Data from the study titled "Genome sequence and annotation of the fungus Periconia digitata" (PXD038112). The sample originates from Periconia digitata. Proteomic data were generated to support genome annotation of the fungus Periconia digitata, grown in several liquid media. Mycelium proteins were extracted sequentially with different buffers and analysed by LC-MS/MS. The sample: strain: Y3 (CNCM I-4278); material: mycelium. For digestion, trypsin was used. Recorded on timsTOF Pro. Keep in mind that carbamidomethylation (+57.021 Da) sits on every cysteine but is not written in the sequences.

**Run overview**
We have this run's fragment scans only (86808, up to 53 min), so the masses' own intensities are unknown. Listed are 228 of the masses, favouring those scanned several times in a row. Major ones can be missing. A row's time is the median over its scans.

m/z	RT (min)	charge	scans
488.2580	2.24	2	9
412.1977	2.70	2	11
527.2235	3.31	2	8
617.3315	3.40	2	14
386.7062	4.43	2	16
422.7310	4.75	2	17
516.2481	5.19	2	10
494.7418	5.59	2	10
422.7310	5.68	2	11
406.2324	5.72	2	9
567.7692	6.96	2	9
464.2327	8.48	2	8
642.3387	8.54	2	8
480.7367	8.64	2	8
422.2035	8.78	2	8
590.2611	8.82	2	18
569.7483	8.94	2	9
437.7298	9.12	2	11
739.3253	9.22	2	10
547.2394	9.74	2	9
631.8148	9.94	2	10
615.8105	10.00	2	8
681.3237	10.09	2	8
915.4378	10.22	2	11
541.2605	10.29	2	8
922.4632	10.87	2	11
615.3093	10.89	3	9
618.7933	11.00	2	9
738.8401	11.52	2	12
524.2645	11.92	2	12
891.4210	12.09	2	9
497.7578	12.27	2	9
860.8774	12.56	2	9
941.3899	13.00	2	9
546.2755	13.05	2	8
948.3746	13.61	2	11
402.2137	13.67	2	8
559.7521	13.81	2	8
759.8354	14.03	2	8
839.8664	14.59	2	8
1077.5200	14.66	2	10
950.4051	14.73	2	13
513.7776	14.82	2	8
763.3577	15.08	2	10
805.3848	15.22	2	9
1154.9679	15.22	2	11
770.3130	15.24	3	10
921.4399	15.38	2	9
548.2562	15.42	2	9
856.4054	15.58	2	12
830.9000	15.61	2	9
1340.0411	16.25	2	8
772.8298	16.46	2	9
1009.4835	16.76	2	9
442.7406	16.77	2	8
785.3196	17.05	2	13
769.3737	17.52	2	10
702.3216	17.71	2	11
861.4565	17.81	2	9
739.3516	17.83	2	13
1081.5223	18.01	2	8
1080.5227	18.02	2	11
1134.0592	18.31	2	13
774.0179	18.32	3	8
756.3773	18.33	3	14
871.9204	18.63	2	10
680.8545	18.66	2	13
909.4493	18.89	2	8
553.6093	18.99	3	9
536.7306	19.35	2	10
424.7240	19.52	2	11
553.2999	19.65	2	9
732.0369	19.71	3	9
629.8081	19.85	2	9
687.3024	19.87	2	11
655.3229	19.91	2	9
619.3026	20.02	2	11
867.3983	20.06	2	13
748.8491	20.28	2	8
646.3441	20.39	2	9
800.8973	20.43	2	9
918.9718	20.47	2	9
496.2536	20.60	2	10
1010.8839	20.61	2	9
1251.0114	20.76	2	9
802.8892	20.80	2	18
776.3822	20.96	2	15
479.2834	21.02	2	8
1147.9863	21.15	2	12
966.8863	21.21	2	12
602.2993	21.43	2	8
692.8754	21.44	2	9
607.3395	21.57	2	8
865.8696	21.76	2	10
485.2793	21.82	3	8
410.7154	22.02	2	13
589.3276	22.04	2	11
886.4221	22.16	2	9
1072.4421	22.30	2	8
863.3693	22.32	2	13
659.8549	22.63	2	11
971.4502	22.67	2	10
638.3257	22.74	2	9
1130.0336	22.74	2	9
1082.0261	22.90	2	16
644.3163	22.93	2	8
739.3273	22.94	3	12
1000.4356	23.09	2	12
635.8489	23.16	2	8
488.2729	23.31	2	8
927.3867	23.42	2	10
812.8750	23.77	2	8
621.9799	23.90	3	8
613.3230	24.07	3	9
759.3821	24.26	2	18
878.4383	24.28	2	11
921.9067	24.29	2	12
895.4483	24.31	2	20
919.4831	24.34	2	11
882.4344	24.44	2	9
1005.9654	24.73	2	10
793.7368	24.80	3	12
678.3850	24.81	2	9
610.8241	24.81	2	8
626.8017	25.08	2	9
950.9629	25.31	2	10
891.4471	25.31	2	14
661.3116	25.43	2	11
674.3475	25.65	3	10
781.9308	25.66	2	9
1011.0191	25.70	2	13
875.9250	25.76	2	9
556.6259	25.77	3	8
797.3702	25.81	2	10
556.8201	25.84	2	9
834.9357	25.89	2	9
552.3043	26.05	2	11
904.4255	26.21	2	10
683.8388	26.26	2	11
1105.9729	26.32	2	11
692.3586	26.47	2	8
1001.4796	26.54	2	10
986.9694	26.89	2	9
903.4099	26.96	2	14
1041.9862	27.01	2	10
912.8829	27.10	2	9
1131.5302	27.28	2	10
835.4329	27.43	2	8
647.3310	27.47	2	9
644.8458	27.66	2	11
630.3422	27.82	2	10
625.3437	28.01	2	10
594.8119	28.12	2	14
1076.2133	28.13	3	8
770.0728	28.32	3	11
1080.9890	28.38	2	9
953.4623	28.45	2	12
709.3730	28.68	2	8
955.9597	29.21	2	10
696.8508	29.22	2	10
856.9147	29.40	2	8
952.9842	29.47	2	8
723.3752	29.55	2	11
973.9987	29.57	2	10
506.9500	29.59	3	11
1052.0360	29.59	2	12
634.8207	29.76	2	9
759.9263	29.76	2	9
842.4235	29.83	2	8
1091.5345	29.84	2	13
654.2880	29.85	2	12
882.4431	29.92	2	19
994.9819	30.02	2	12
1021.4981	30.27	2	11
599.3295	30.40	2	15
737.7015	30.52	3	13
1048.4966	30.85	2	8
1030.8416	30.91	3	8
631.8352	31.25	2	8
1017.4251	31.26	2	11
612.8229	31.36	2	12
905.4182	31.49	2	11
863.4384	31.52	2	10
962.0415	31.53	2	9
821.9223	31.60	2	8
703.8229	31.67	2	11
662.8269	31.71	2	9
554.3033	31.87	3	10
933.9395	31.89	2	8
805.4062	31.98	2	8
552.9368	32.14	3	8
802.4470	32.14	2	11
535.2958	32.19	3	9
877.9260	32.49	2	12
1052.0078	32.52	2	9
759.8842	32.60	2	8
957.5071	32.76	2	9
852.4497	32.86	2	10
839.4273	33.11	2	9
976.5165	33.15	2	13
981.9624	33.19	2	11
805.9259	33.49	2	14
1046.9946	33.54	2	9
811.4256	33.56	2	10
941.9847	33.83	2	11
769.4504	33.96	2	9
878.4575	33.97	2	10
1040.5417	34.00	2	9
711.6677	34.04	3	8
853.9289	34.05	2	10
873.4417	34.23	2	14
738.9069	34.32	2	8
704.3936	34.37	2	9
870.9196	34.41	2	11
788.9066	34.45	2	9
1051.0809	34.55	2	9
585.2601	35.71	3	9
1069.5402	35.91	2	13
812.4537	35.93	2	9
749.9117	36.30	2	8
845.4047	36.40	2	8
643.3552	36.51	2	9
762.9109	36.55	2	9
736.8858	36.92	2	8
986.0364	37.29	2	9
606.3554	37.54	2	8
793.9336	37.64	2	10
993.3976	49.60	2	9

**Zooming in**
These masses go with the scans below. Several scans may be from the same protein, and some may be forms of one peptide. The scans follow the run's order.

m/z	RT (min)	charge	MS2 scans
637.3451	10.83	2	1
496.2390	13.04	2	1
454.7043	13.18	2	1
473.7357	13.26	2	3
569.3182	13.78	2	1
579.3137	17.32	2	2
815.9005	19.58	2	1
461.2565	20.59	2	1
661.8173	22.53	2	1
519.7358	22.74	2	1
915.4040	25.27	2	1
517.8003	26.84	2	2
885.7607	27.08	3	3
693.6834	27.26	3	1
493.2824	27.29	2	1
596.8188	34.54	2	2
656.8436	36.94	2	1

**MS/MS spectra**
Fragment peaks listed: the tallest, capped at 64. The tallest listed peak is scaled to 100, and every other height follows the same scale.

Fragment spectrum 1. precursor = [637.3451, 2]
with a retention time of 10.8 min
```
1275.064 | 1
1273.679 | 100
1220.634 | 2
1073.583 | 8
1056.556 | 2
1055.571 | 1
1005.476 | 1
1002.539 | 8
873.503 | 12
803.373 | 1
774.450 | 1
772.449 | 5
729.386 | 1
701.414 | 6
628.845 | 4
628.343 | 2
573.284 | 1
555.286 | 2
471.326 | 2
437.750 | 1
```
Hits:
#1 SLAETATEPVKK: high, 99%
Source protein: Tryptophan--tRNA ligase, cytoplasmic (PDIGIT_LOCUS7219, A0A9W4UDV2)
Fragment annotation: 471.326 is y(4); 701.414 is y(6); 772.449 is y(7); 873.503 is y(8); 1002.539 is y(9); 1073.583 is y(10); 573.284 is b(6); 803.373 is b(8); 1055.571 is y(10)-H2O; 1056.556 is y(10)-NH3; 555.286 is b(11)-H2O++; 628.343 is precursor-H2O++

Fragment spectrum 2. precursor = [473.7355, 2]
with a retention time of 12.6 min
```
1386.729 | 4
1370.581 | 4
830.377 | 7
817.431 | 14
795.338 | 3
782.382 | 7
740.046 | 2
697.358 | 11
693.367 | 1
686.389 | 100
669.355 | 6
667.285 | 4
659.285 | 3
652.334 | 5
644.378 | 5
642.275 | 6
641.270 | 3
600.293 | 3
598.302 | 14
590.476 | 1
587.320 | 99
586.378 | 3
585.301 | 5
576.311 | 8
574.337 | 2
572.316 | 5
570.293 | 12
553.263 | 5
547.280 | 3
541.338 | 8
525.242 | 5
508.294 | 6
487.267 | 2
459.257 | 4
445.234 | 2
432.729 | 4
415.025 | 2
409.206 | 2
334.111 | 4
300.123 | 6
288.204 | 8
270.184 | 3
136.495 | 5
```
Hits:
#1 EMVNNALR: high, 98%
Source protein: Clp R domain-containing protein (PDIGIT_LOCUS9570, A0A9W4XPY2)
Fragment annotation: 288.204 is y(2); 587.320 is y(5); 686.389 is y(6); 817.431 is y(7); 659.285 is b(6); 570.293 is y(5)-NH3; 669.355 is y(6)-NH3; 641.270 is b(6)-H2O

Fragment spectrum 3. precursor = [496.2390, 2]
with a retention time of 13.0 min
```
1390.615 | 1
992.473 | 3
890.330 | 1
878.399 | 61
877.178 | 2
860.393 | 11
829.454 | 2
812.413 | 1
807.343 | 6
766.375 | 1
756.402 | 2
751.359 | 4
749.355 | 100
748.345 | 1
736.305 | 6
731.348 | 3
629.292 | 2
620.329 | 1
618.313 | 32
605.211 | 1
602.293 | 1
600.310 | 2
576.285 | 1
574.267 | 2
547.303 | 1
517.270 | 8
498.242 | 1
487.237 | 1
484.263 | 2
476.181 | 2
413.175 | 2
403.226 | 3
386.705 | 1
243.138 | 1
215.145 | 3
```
Hits:
#1 IEMTNEVR: high, 99%
Source protein: Clp R domain-containing protein (PDIGIT_LOCUS9570, A0A9W4XPY2)
Fragment annotation: 403.226 is y(3); 517.270 is y(4); 618.313 is y(5); 749.355 is y(6); 878.399 is y(7); 600.310 is y(5)-H2O; 731.348 is y(6)-H2O; 860.393 is y(7)-H2O; 487.237 is precursor-H2O++; 476.181 is int(EMTN)

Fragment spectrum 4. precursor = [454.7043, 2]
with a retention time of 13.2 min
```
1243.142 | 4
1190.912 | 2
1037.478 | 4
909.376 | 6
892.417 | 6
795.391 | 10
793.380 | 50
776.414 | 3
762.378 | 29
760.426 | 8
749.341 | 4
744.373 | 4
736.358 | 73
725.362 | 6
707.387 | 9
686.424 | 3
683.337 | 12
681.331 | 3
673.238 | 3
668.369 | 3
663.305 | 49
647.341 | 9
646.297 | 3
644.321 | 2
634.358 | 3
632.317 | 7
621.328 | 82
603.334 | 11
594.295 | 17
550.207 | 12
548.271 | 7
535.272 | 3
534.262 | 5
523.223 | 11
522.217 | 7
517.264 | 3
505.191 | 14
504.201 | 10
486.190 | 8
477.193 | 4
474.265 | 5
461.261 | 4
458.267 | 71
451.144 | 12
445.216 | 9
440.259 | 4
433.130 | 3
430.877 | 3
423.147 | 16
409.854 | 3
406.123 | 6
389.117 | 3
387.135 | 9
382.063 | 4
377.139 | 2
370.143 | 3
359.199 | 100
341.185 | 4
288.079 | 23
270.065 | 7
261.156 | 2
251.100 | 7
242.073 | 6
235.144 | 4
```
Hits: unidentified

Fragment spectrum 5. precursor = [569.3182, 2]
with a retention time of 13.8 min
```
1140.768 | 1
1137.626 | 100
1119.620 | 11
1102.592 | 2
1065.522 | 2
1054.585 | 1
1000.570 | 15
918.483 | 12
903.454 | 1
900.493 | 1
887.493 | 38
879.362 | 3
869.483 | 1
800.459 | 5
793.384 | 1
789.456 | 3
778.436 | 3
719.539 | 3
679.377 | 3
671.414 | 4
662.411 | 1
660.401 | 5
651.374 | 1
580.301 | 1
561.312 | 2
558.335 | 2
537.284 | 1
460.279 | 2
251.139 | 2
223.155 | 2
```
Hits:
#1 HLSEIVVGQR: high, 99%
Source protein: Clp R domain-containing protein (PDIGIT_LOCUS9570, A0A9W4XPY2)
Fragment annotation: 558.335 is y(5); 671.414 is y(6); 800.459 is y(7); 887.493 is y(8); 1000.570 is y(9); 580.301 is b(5); 679.377 is b(6); 778.436 is b(7); 869.483 is y(8)-H2O; 223.155 is a(2); 651.374 is a(6); 1137.626 is precursor

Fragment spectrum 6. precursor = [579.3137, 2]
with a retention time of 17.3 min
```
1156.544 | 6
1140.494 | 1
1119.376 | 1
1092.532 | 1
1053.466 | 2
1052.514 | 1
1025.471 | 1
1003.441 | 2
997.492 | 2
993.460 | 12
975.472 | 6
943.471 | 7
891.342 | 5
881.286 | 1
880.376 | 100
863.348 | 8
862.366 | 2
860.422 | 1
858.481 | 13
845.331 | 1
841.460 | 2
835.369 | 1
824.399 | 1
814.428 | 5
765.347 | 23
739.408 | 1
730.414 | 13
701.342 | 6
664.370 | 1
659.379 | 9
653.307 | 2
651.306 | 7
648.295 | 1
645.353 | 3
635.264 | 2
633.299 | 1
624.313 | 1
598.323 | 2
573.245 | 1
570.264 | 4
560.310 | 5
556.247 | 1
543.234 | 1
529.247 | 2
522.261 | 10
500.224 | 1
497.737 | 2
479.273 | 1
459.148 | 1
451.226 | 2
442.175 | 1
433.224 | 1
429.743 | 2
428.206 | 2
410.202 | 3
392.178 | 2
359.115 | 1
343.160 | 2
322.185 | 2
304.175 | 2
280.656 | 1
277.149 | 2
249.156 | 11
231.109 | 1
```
Hits:
#1 EAVQAVSNAIR: high, 99%
Source protein: Clp R domain-containing protein (PDIGIT_LOCUS9570, A0A9W4XPY2)
Fragment annotation: 560.310 is y(5); 280.656 is y(5)++; 659.379 is y(6); 730.414 is y(7); 858.481 is y(8); 429.743 is y(8)++; 479.273 is y(9)++; 428.206 is b(4); 598.323 is b(6); 841.460 is y(8)-NH3; 410.202 is b(4)-H2O

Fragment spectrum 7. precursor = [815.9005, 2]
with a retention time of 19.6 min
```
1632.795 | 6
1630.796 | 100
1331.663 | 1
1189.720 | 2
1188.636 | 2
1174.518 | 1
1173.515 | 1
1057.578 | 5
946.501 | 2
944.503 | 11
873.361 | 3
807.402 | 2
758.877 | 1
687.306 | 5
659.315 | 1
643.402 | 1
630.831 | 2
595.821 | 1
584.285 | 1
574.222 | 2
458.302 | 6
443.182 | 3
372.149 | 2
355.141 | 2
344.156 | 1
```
Hits:
#1 GGDAAAMLGEDGKPLTK: high, 99%
Source protein: Tryptophan--tRNA ligase, cytoplasmic (PDIGIT_LOCUS7219, A0A9W4UDV2)
Fragment annotation: 458.302 is y(4); 643.402 is y(6); 944.503 is y(9); 1057.578 is y(10); 1188.636 is y(11); 758.877 is y(15)++; 372.149 is b(5); 443.182 is b(6); 574.222 is b(7); 687.306 is b(8); 873.361 is b(10); 1173.515 is b(13); 344.156 is a(5); 659.315 is a(8); 807.402 is precursor-NH3++; 1630.796 is precursor; 1174.518 is b(13) isotope

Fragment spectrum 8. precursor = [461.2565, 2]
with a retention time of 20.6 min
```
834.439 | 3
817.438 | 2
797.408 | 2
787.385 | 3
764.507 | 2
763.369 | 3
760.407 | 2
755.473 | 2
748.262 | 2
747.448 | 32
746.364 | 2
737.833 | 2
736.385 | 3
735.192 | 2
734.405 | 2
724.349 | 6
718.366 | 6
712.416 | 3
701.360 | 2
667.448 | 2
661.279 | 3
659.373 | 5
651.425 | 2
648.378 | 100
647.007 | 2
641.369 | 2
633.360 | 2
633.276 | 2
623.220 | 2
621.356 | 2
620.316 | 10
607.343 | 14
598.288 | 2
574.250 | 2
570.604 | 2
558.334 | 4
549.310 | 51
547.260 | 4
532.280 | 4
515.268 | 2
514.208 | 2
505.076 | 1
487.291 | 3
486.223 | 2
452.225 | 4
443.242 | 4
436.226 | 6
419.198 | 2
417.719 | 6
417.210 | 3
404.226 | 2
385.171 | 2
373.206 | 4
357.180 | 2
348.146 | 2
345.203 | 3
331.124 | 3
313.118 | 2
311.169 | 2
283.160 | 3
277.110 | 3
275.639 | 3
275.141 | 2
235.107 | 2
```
Hits:
#1 SSVVIFNR: high, 99%
Source protein: Clp R domain-containing protein (PDIGIT_LOCUS9570, A0A9W4XPY2)
Fragment annotation: 436.226 is y(3); 549.310 is y(4); 648.378 is y(5); 747.448 is y(6); 373.206 is b(4); 633.360 is b(6); 419.198 is y(3)-NH3; 532.280 is y(4)-NH3

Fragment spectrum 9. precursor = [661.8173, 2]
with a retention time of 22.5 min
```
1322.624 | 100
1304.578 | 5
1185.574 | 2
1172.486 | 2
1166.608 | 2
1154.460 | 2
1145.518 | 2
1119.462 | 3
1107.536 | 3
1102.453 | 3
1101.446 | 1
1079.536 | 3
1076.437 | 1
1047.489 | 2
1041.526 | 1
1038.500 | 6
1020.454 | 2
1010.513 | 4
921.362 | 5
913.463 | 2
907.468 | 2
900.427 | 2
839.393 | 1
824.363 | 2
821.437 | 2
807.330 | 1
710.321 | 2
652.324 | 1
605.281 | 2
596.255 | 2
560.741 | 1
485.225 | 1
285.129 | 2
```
Hits:
#1 HFSLNATEFEK: fairly high, 90%
Source protein: Tryptophan--tRNA ligase, cytoplasmic (PDIGIT_LOCUS7219, A0A9W4UDV2)
Fragment annotation: 1038.500 is y(9); 1185.574 is y(10); 285.129 is b(2); 900.427 is b(8); 1047.489 is b(9); 652.324 is b(6)-H2O; 1322.624 is precursor

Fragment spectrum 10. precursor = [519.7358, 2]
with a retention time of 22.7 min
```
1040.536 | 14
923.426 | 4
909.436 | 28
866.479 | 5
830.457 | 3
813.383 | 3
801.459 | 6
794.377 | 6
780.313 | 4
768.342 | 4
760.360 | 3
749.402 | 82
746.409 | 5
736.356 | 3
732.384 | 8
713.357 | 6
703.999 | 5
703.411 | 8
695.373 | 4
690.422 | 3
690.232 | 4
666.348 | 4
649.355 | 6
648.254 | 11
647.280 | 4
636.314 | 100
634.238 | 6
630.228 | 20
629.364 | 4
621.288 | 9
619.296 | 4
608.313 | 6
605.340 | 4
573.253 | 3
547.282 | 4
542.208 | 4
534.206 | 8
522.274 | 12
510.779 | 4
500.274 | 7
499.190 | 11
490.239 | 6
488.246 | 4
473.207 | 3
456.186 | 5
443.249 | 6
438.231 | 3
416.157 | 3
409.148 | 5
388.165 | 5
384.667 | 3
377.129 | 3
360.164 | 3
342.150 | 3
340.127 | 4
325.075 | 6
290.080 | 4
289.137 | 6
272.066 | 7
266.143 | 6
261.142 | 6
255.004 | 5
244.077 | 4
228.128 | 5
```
Hits:
#1 ECINMMIK: high, 99%
Source protein: Tryptophan--tRNA ligase, cytoplasmic (PDIGIT_LOCUS7219, A0A9W4UDV2)
Fragment annotation: 522.274 is y(4); 636.314 is y(5); 749.402 is y(6); 909.436 is y(7); 290.080 is b(2); 648.254 is b(5); 619.296 is y(5)-NH3; 732.384 is y(6)-NH3; 272.066 is b(2)-H2O; 499.190 is b(4)-H2O; 630.228 is b(5)-H2O; 377.129 is int(NMM); 388.165 is int(CIN)

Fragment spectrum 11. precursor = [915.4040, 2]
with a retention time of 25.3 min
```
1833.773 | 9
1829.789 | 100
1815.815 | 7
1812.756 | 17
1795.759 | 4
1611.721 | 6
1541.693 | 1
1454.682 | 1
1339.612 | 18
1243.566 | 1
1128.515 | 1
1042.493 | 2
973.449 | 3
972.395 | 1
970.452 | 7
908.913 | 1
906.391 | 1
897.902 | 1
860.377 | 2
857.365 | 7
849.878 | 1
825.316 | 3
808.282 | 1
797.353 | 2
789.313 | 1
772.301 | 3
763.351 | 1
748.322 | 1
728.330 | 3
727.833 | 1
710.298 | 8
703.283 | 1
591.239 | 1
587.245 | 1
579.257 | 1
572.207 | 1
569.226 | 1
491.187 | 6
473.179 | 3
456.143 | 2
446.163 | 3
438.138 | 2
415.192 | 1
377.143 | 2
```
Hits:
#1 MSASNPNSAIFMSDTEK: high, 99%
Source protein: Tryptophan--tRNA ligase, cytoplasmic (PDIGIT_LOCUS7219, A0A9W4UDV2)
Fragment annotation: 579.257 is y(5); 710.298 is y(6); 857.365 is y(7); 970.452 is y(8); 1128.515 is y(10); 1339.612 is y(12); 1611.721 is y(15); 849.878 is y(16)++; 377.143 is b(4); 491.187 is b(5); 789.313 is b(8); 797.353 is y(15)-H2O++; 473.179 is b(5)-H2O; 906.391 is precursor-H2O++; 1829.789 is precursor

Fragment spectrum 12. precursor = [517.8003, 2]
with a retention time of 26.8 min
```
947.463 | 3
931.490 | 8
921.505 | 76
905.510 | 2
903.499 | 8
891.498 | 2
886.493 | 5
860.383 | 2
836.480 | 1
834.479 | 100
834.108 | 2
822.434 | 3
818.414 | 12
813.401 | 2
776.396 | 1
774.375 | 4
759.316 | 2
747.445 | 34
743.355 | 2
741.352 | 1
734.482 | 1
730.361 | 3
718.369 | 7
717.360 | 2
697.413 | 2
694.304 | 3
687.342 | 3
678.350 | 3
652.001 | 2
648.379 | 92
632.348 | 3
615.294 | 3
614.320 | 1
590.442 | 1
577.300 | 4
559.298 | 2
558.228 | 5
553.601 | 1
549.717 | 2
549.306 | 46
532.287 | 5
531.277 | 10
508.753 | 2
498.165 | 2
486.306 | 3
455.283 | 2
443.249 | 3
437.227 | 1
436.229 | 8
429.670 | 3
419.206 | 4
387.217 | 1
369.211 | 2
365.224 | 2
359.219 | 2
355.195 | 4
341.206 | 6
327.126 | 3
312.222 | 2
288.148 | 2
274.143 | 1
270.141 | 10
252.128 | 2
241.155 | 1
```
Against scan 8, this peptide measures about 113.09 Da heavier. Shared peaks include scan 8's y(3), y(4), y(5) and y(6).
Hits:
#1 ISSVVIFNR: high, 99%
Source protein: Clp R domain-containing protein (PDIGIT_LOCUS9570, A0A9W4XPY2)
Fragment annotation: 436.229 is y(3); 549.306 is y(4); 648.379 is y(5); 747.445 is y(6); 834.479 is y(7); 921.505 is y(8); 288.148 is b(3); 387.217 is b(4); 419.206 is y(3)-NH3; 532.287 is y(4)-NH3; 903.499 is y(8)-H2O; 270.141 is b(3)-H2O; 369.211 is b(4)-H2O

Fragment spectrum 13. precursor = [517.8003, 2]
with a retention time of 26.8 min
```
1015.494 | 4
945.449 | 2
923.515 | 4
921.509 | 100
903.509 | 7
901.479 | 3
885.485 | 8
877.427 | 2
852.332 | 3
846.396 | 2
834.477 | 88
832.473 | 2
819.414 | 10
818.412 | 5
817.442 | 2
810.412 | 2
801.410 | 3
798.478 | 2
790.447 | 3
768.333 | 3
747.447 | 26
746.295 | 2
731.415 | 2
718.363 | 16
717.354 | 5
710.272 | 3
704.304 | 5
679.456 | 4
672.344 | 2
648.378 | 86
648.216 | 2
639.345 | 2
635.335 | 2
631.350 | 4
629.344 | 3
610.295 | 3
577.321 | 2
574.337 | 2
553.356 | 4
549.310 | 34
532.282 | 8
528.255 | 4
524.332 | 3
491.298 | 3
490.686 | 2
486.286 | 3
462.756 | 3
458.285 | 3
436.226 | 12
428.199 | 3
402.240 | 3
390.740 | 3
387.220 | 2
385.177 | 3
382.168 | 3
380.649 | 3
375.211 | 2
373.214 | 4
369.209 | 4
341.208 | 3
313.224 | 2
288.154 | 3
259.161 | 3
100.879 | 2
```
The same precursor as scan 12 and at about the same time. Shared peaks include scan 12's b(3), b(4), y(3), y(4), y(5), y(6), y(7) and y(8).
Hits:
#1 ISSVVIFNR: high, 99%
Source protein: Clp R domain-containing protein (PDIGIT_LOCUS9570, A0A9W4XPY2)
Fragment annotation: 436.226 is y(3); 549.310 is y(4); 648.378 is y(5); 747.447 is y(6); 834.477 is y(7); 921.509 is y(8); 288.154 is b(3); 387.220 is b(4); 486.286 is b(5); 532.282 is y(4)-NH3; 631.350 is y(5)-NH3; 817.442 is y(7)-NH3; 903.509 is y(8)-H2O; 369.209 is b(4)-H2O

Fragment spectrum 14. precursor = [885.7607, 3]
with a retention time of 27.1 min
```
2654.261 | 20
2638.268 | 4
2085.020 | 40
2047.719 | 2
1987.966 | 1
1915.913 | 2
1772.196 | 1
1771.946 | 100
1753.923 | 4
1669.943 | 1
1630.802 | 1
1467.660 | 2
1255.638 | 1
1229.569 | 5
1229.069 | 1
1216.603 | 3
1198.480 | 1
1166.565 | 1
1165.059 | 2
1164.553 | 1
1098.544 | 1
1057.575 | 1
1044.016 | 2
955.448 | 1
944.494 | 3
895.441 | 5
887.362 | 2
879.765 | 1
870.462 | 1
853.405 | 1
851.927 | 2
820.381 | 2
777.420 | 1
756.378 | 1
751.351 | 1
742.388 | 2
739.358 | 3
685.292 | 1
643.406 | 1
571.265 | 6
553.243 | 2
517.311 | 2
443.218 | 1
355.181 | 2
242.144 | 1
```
Against scan 7, this peptide measures about 1024.47 Da heavier. Shared peaks include scan 7's y(6), y(9) and y(10). Moved by the same mass: that scan's b(6) to 1467.660 (b(16) here).
Hits:
#1 VVEDQPAQSAGGDAAAMLGEDGKPLTK: fairly high, 90%
Source protein: Tryptophan--tRNA ligase, cytoplasmic (PDIGIT_LOCUS7219, A0A9W4UDV2)
Fragment annotation: 643.406 is y(6); 944.494 is y(9); 1057.575 is y(10); 1630.802 is y(17); 1987.966 is y(21); 2085.020 is y(22); 1164.553 is y(24)++; 1229.069 is y(25)++; 443.218 is b(4); 571.265 is b(5); 739.358 is b(7); 1467.660 is b(16); 870.462 is y(8)-NH3; 1098.544 is y(23)-NH3++; 879.765 is precursor-H2O+++; 1165.059 is y(24)++ isotope

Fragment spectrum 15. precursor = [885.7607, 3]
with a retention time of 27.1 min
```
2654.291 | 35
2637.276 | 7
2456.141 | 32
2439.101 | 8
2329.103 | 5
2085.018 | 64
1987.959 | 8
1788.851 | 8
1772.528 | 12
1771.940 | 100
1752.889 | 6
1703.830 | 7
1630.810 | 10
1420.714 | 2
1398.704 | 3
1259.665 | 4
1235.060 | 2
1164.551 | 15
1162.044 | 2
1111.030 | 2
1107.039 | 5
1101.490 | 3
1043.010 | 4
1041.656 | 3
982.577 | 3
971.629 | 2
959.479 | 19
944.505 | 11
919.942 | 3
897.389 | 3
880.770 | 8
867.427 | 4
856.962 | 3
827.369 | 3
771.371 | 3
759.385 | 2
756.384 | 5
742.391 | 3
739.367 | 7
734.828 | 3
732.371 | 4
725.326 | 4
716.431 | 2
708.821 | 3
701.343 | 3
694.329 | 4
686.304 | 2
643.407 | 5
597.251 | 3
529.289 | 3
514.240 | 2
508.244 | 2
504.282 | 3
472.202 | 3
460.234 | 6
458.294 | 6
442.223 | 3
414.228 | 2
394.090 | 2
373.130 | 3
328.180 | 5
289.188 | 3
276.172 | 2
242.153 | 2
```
The same precursor as scan 14 and at about the same time. Shared peaks include that scan's b(7), y(6), y(9), y(17), y(21), y(22) and y(24)++.
Hits:
#1 VVEDQPAQSAGGDAAAMLGEDGKPLTK: fairly high, 90%
Source protein: Tryptophan--tRNA ligase, cytoplasmic (PDIGIT_LOCUS7219, A0A9W4UDV2)
Fragment annotation: 458.294 is y(4); 643.407 is y(6); 944.505 is y(9); 529.289 is y(10)++; 1259.665 is y(12); 1630.810 is y(17); 1788.851 is y(19); 1987.959 is y(21); 2085.018 is y(22); 1043.010 is y(22)++; 1107.039 is y(23)++; 1164.551 is y(24)++; 328.180 is b(3); 739.367 is b(7); 867.427 is b(8); 2439.101 is y(25)-H2O; 373.130 is int(EDQ); 472.202 is int(VEDQ)

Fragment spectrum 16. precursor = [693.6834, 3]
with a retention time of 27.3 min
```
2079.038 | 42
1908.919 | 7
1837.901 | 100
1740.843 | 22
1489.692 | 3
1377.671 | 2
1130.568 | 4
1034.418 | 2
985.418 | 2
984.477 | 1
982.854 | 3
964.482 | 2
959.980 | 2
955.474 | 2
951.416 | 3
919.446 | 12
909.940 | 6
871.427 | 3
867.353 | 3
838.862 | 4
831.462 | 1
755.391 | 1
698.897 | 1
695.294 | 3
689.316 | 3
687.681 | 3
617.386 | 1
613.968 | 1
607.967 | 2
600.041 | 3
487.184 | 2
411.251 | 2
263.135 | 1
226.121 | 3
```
Hits:
#1 IGAPPGYVGHDAGGQLTEALR: medium, 75%
#2 none of these: very low, 25%
Source protein: Clp R domain-containing protein (PDIGIT_LOCUS9570, A0A9W4XPY2), if the peptide is right
Fragment annotation: 1130.568 is y(11); 1740.843 is y(17); 1837.901 is y(18); 919.446 is y(18)++; 1908.919 is y(19); 755.391 is b(8); 1377.671 is b(15); 689.316 is b(15)++; 687.681 is precursor-H2O+++; 2079.038 is precursor; 263.135 is int(YV)

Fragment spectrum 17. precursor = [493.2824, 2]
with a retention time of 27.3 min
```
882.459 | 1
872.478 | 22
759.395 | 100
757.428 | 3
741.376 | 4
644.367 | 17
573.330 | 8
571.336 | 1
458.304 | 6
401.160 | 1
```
Hits:
#1 LIDADVLAR: high, 99%
Source protein: Tryptophan--tRNA ligase, cytoplasmic (PDIGIT_LOCUS7219, A0A9W4UDV2)
Fragment annotation: 458.304 is y(4); 573.330 is y(5); 644.367 is y(6); 759.395 is y(7); 872.478 is y(8); 741.376 is y(7)-H2O; 401.160 is int(DADV)

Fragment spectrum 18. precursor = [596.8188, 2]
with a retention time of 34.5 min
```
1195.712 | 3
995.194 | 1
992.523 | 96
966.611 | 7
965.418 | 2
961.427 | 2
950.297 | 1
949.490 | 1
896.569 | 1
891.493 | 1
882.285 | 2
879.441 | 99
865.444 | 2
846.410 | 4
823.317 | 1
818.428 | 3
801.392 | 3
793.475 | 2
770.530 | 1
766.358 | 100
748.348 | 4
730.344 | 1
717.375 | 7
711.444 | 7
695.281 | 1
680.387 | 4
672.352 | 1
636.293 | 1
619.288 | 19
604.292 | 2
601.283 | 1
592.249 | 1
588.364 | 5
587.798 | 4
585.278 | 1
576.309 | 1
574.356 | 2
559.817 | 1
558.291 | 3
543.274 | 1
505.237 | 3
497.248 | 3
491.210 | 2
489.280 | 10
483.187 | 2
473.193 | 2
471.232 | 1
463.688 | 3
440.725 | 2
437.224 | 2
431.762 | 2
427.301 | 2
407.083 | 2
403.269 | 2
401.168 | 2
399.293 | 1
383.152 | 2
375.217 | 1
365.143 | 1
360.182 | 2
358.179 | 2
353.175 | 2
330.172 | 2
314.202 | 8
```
Hits:
#1 SILLFDEVEK: high, 99%
Source protein: Clp R domain-containing protein (PDIGIT_LOCUS9570, A0A9W4XPY2)
Fragment annotation: 375.217 is y(3); 619.288 is y(5); 766.358 is y(6); 879.441 is y(7); 992.523 is y(8); 314.202 is b(3); 574.356 is b(5); 818.428 is b(7); 601.283 is y(5)-H2O; 748.348 is y(6)-H2O; 491.210 is int(FDEV)

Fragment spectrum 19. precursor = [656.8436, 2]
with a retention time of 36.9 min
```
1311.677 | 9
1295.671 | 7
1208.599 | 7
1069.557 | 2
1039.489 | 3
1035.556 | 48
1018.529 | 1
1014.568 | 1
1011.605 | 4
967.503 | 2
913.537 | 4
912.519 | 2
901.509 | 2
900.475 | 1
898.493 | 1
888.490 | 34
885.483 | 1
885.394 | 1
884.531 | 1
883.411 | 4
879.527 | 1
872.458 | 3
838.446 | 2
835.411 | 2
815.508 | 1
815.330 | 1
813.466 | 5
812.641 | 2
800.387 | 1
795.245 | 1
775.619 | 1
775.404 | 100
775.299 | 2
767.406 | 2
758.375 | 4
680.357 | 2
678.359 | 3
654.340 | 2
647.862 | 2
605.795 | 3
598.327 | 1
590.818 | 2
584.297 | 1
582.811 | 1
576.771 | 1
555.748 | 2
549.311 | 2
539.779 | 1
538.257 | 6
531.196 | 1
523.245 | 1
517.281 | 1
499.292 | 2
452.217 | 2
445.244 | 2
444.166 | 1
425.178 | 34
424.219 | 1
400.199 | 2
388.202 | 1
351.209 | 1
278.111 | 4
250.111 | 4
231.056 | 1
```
Hits:
#1 NYFLPEFLNR: fairly high, 90%
Source protein: Clp R domain-containing protein (PDIGIT_LOCUS9570, A0A9W4XPY2)
Fragment annotation: 549.311 is y(4); 678.359 is y(5); 775.404 is y(6); 388.202 is y(6)++; 888.490 is y(7); 1035.556 is y(8); 278.111 is b(2); 425.178 is b(3); 538.257 is b(4); 758.375 is y(6)-NH3; 1018.529 is y(8)-NH3; 424.219 is int(YFL)

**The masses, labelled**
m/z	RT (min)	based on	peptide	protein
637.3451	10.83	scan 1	SLAETATEPVKK	Tryptophan--tRNA ligase, cytoplasmic (A0A9W4UDV2)
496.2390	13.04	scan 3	IEMTNEVR	Clp R domain-containing protein (A0A9W4XPY2)
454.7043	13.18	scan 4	unknown	-
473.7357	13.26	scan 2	EMVNNALR	Clp R domain-containing protein (A0A9W4XPY2)
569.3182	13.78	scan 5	HLSEIVVGQR	Clp R domain-containing protein (A0A9W4XPY2)
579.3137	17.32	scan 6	EAVQAVSNAIR	Clp R domain-containing protein (A0A9W4XPY2)
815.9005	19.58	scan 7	GGDAAAMLGEDGKPLTK	Tryptophan--tRNA ligase, cytoplasmic (A0A9W4UDV2)
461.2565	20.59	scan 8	SSVVIFNR	Clp R domain-containing protein (A0A9W4XPY2)
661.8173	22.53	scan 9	HFSLNATEFEK	Tryptophan--tRNA ligase, cytoplasmic (A0A9W4UDV2)
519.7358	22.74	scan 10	ECINMMIK	Tryptophan--tRNA ligase, cytoplasmic (A0A9W4UDV2)
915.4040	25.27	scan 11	MSASNPNSAIFMSDTEK	Tryptophan--tRNA ligase, cytoplasmic (A0A9W4UDV2)
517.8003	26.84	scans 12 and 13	ISSVVIFNR	Clp R domain-containing protein (A0A9W4XPY2)
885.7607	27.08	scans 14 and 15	VVEDQPAQSAGGDAAAMLGEDGKPLTK	Tryptophan--tRNA ligase, cytoplasmic (A0A9W4UDV2)
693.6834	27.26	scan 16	IGAPPGYVGHDAGGQLTEALR (uncertain)	Clp R domain-containing protein (A0A9W4XPY2), if the peptide is right
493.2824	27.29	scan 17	LIDADVLAR	Tryptophan--tRNA ligase, cytoplasmic (A0A9W4UDV2)
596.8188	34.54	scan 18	SILLFDEVEK	Clp R domain-containing protein (A0A9W4XPY2)
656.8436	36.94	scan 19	NYFLPEFLNR	Clp R domain-containing protein (A0A9W4XPY2)

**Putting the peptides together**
- Scans 1, 7, 9, 10, 11, 14, 15 and 17: 7 peptides of Tryptophan--tRNA ligase, cytoplasmic (PDIGIT_LOCUS7219, A0A9W4UDV2). These scans cover residues 13-24, 61-69, 199-209, 315-331, 398-405 and 443-469 of its 496 residues.
- Scans 2, 3, 5, 6, 8, 12, 13, 18 and 19: 8 peptides of Clp R domain-containing protein (PDIGIT_LOCUS9570, A0A9W4XPY2). These scans cover residues 592-612, 698-707, 767-793 and 823-830 of its 919 residues. Scan 16 may belong here too.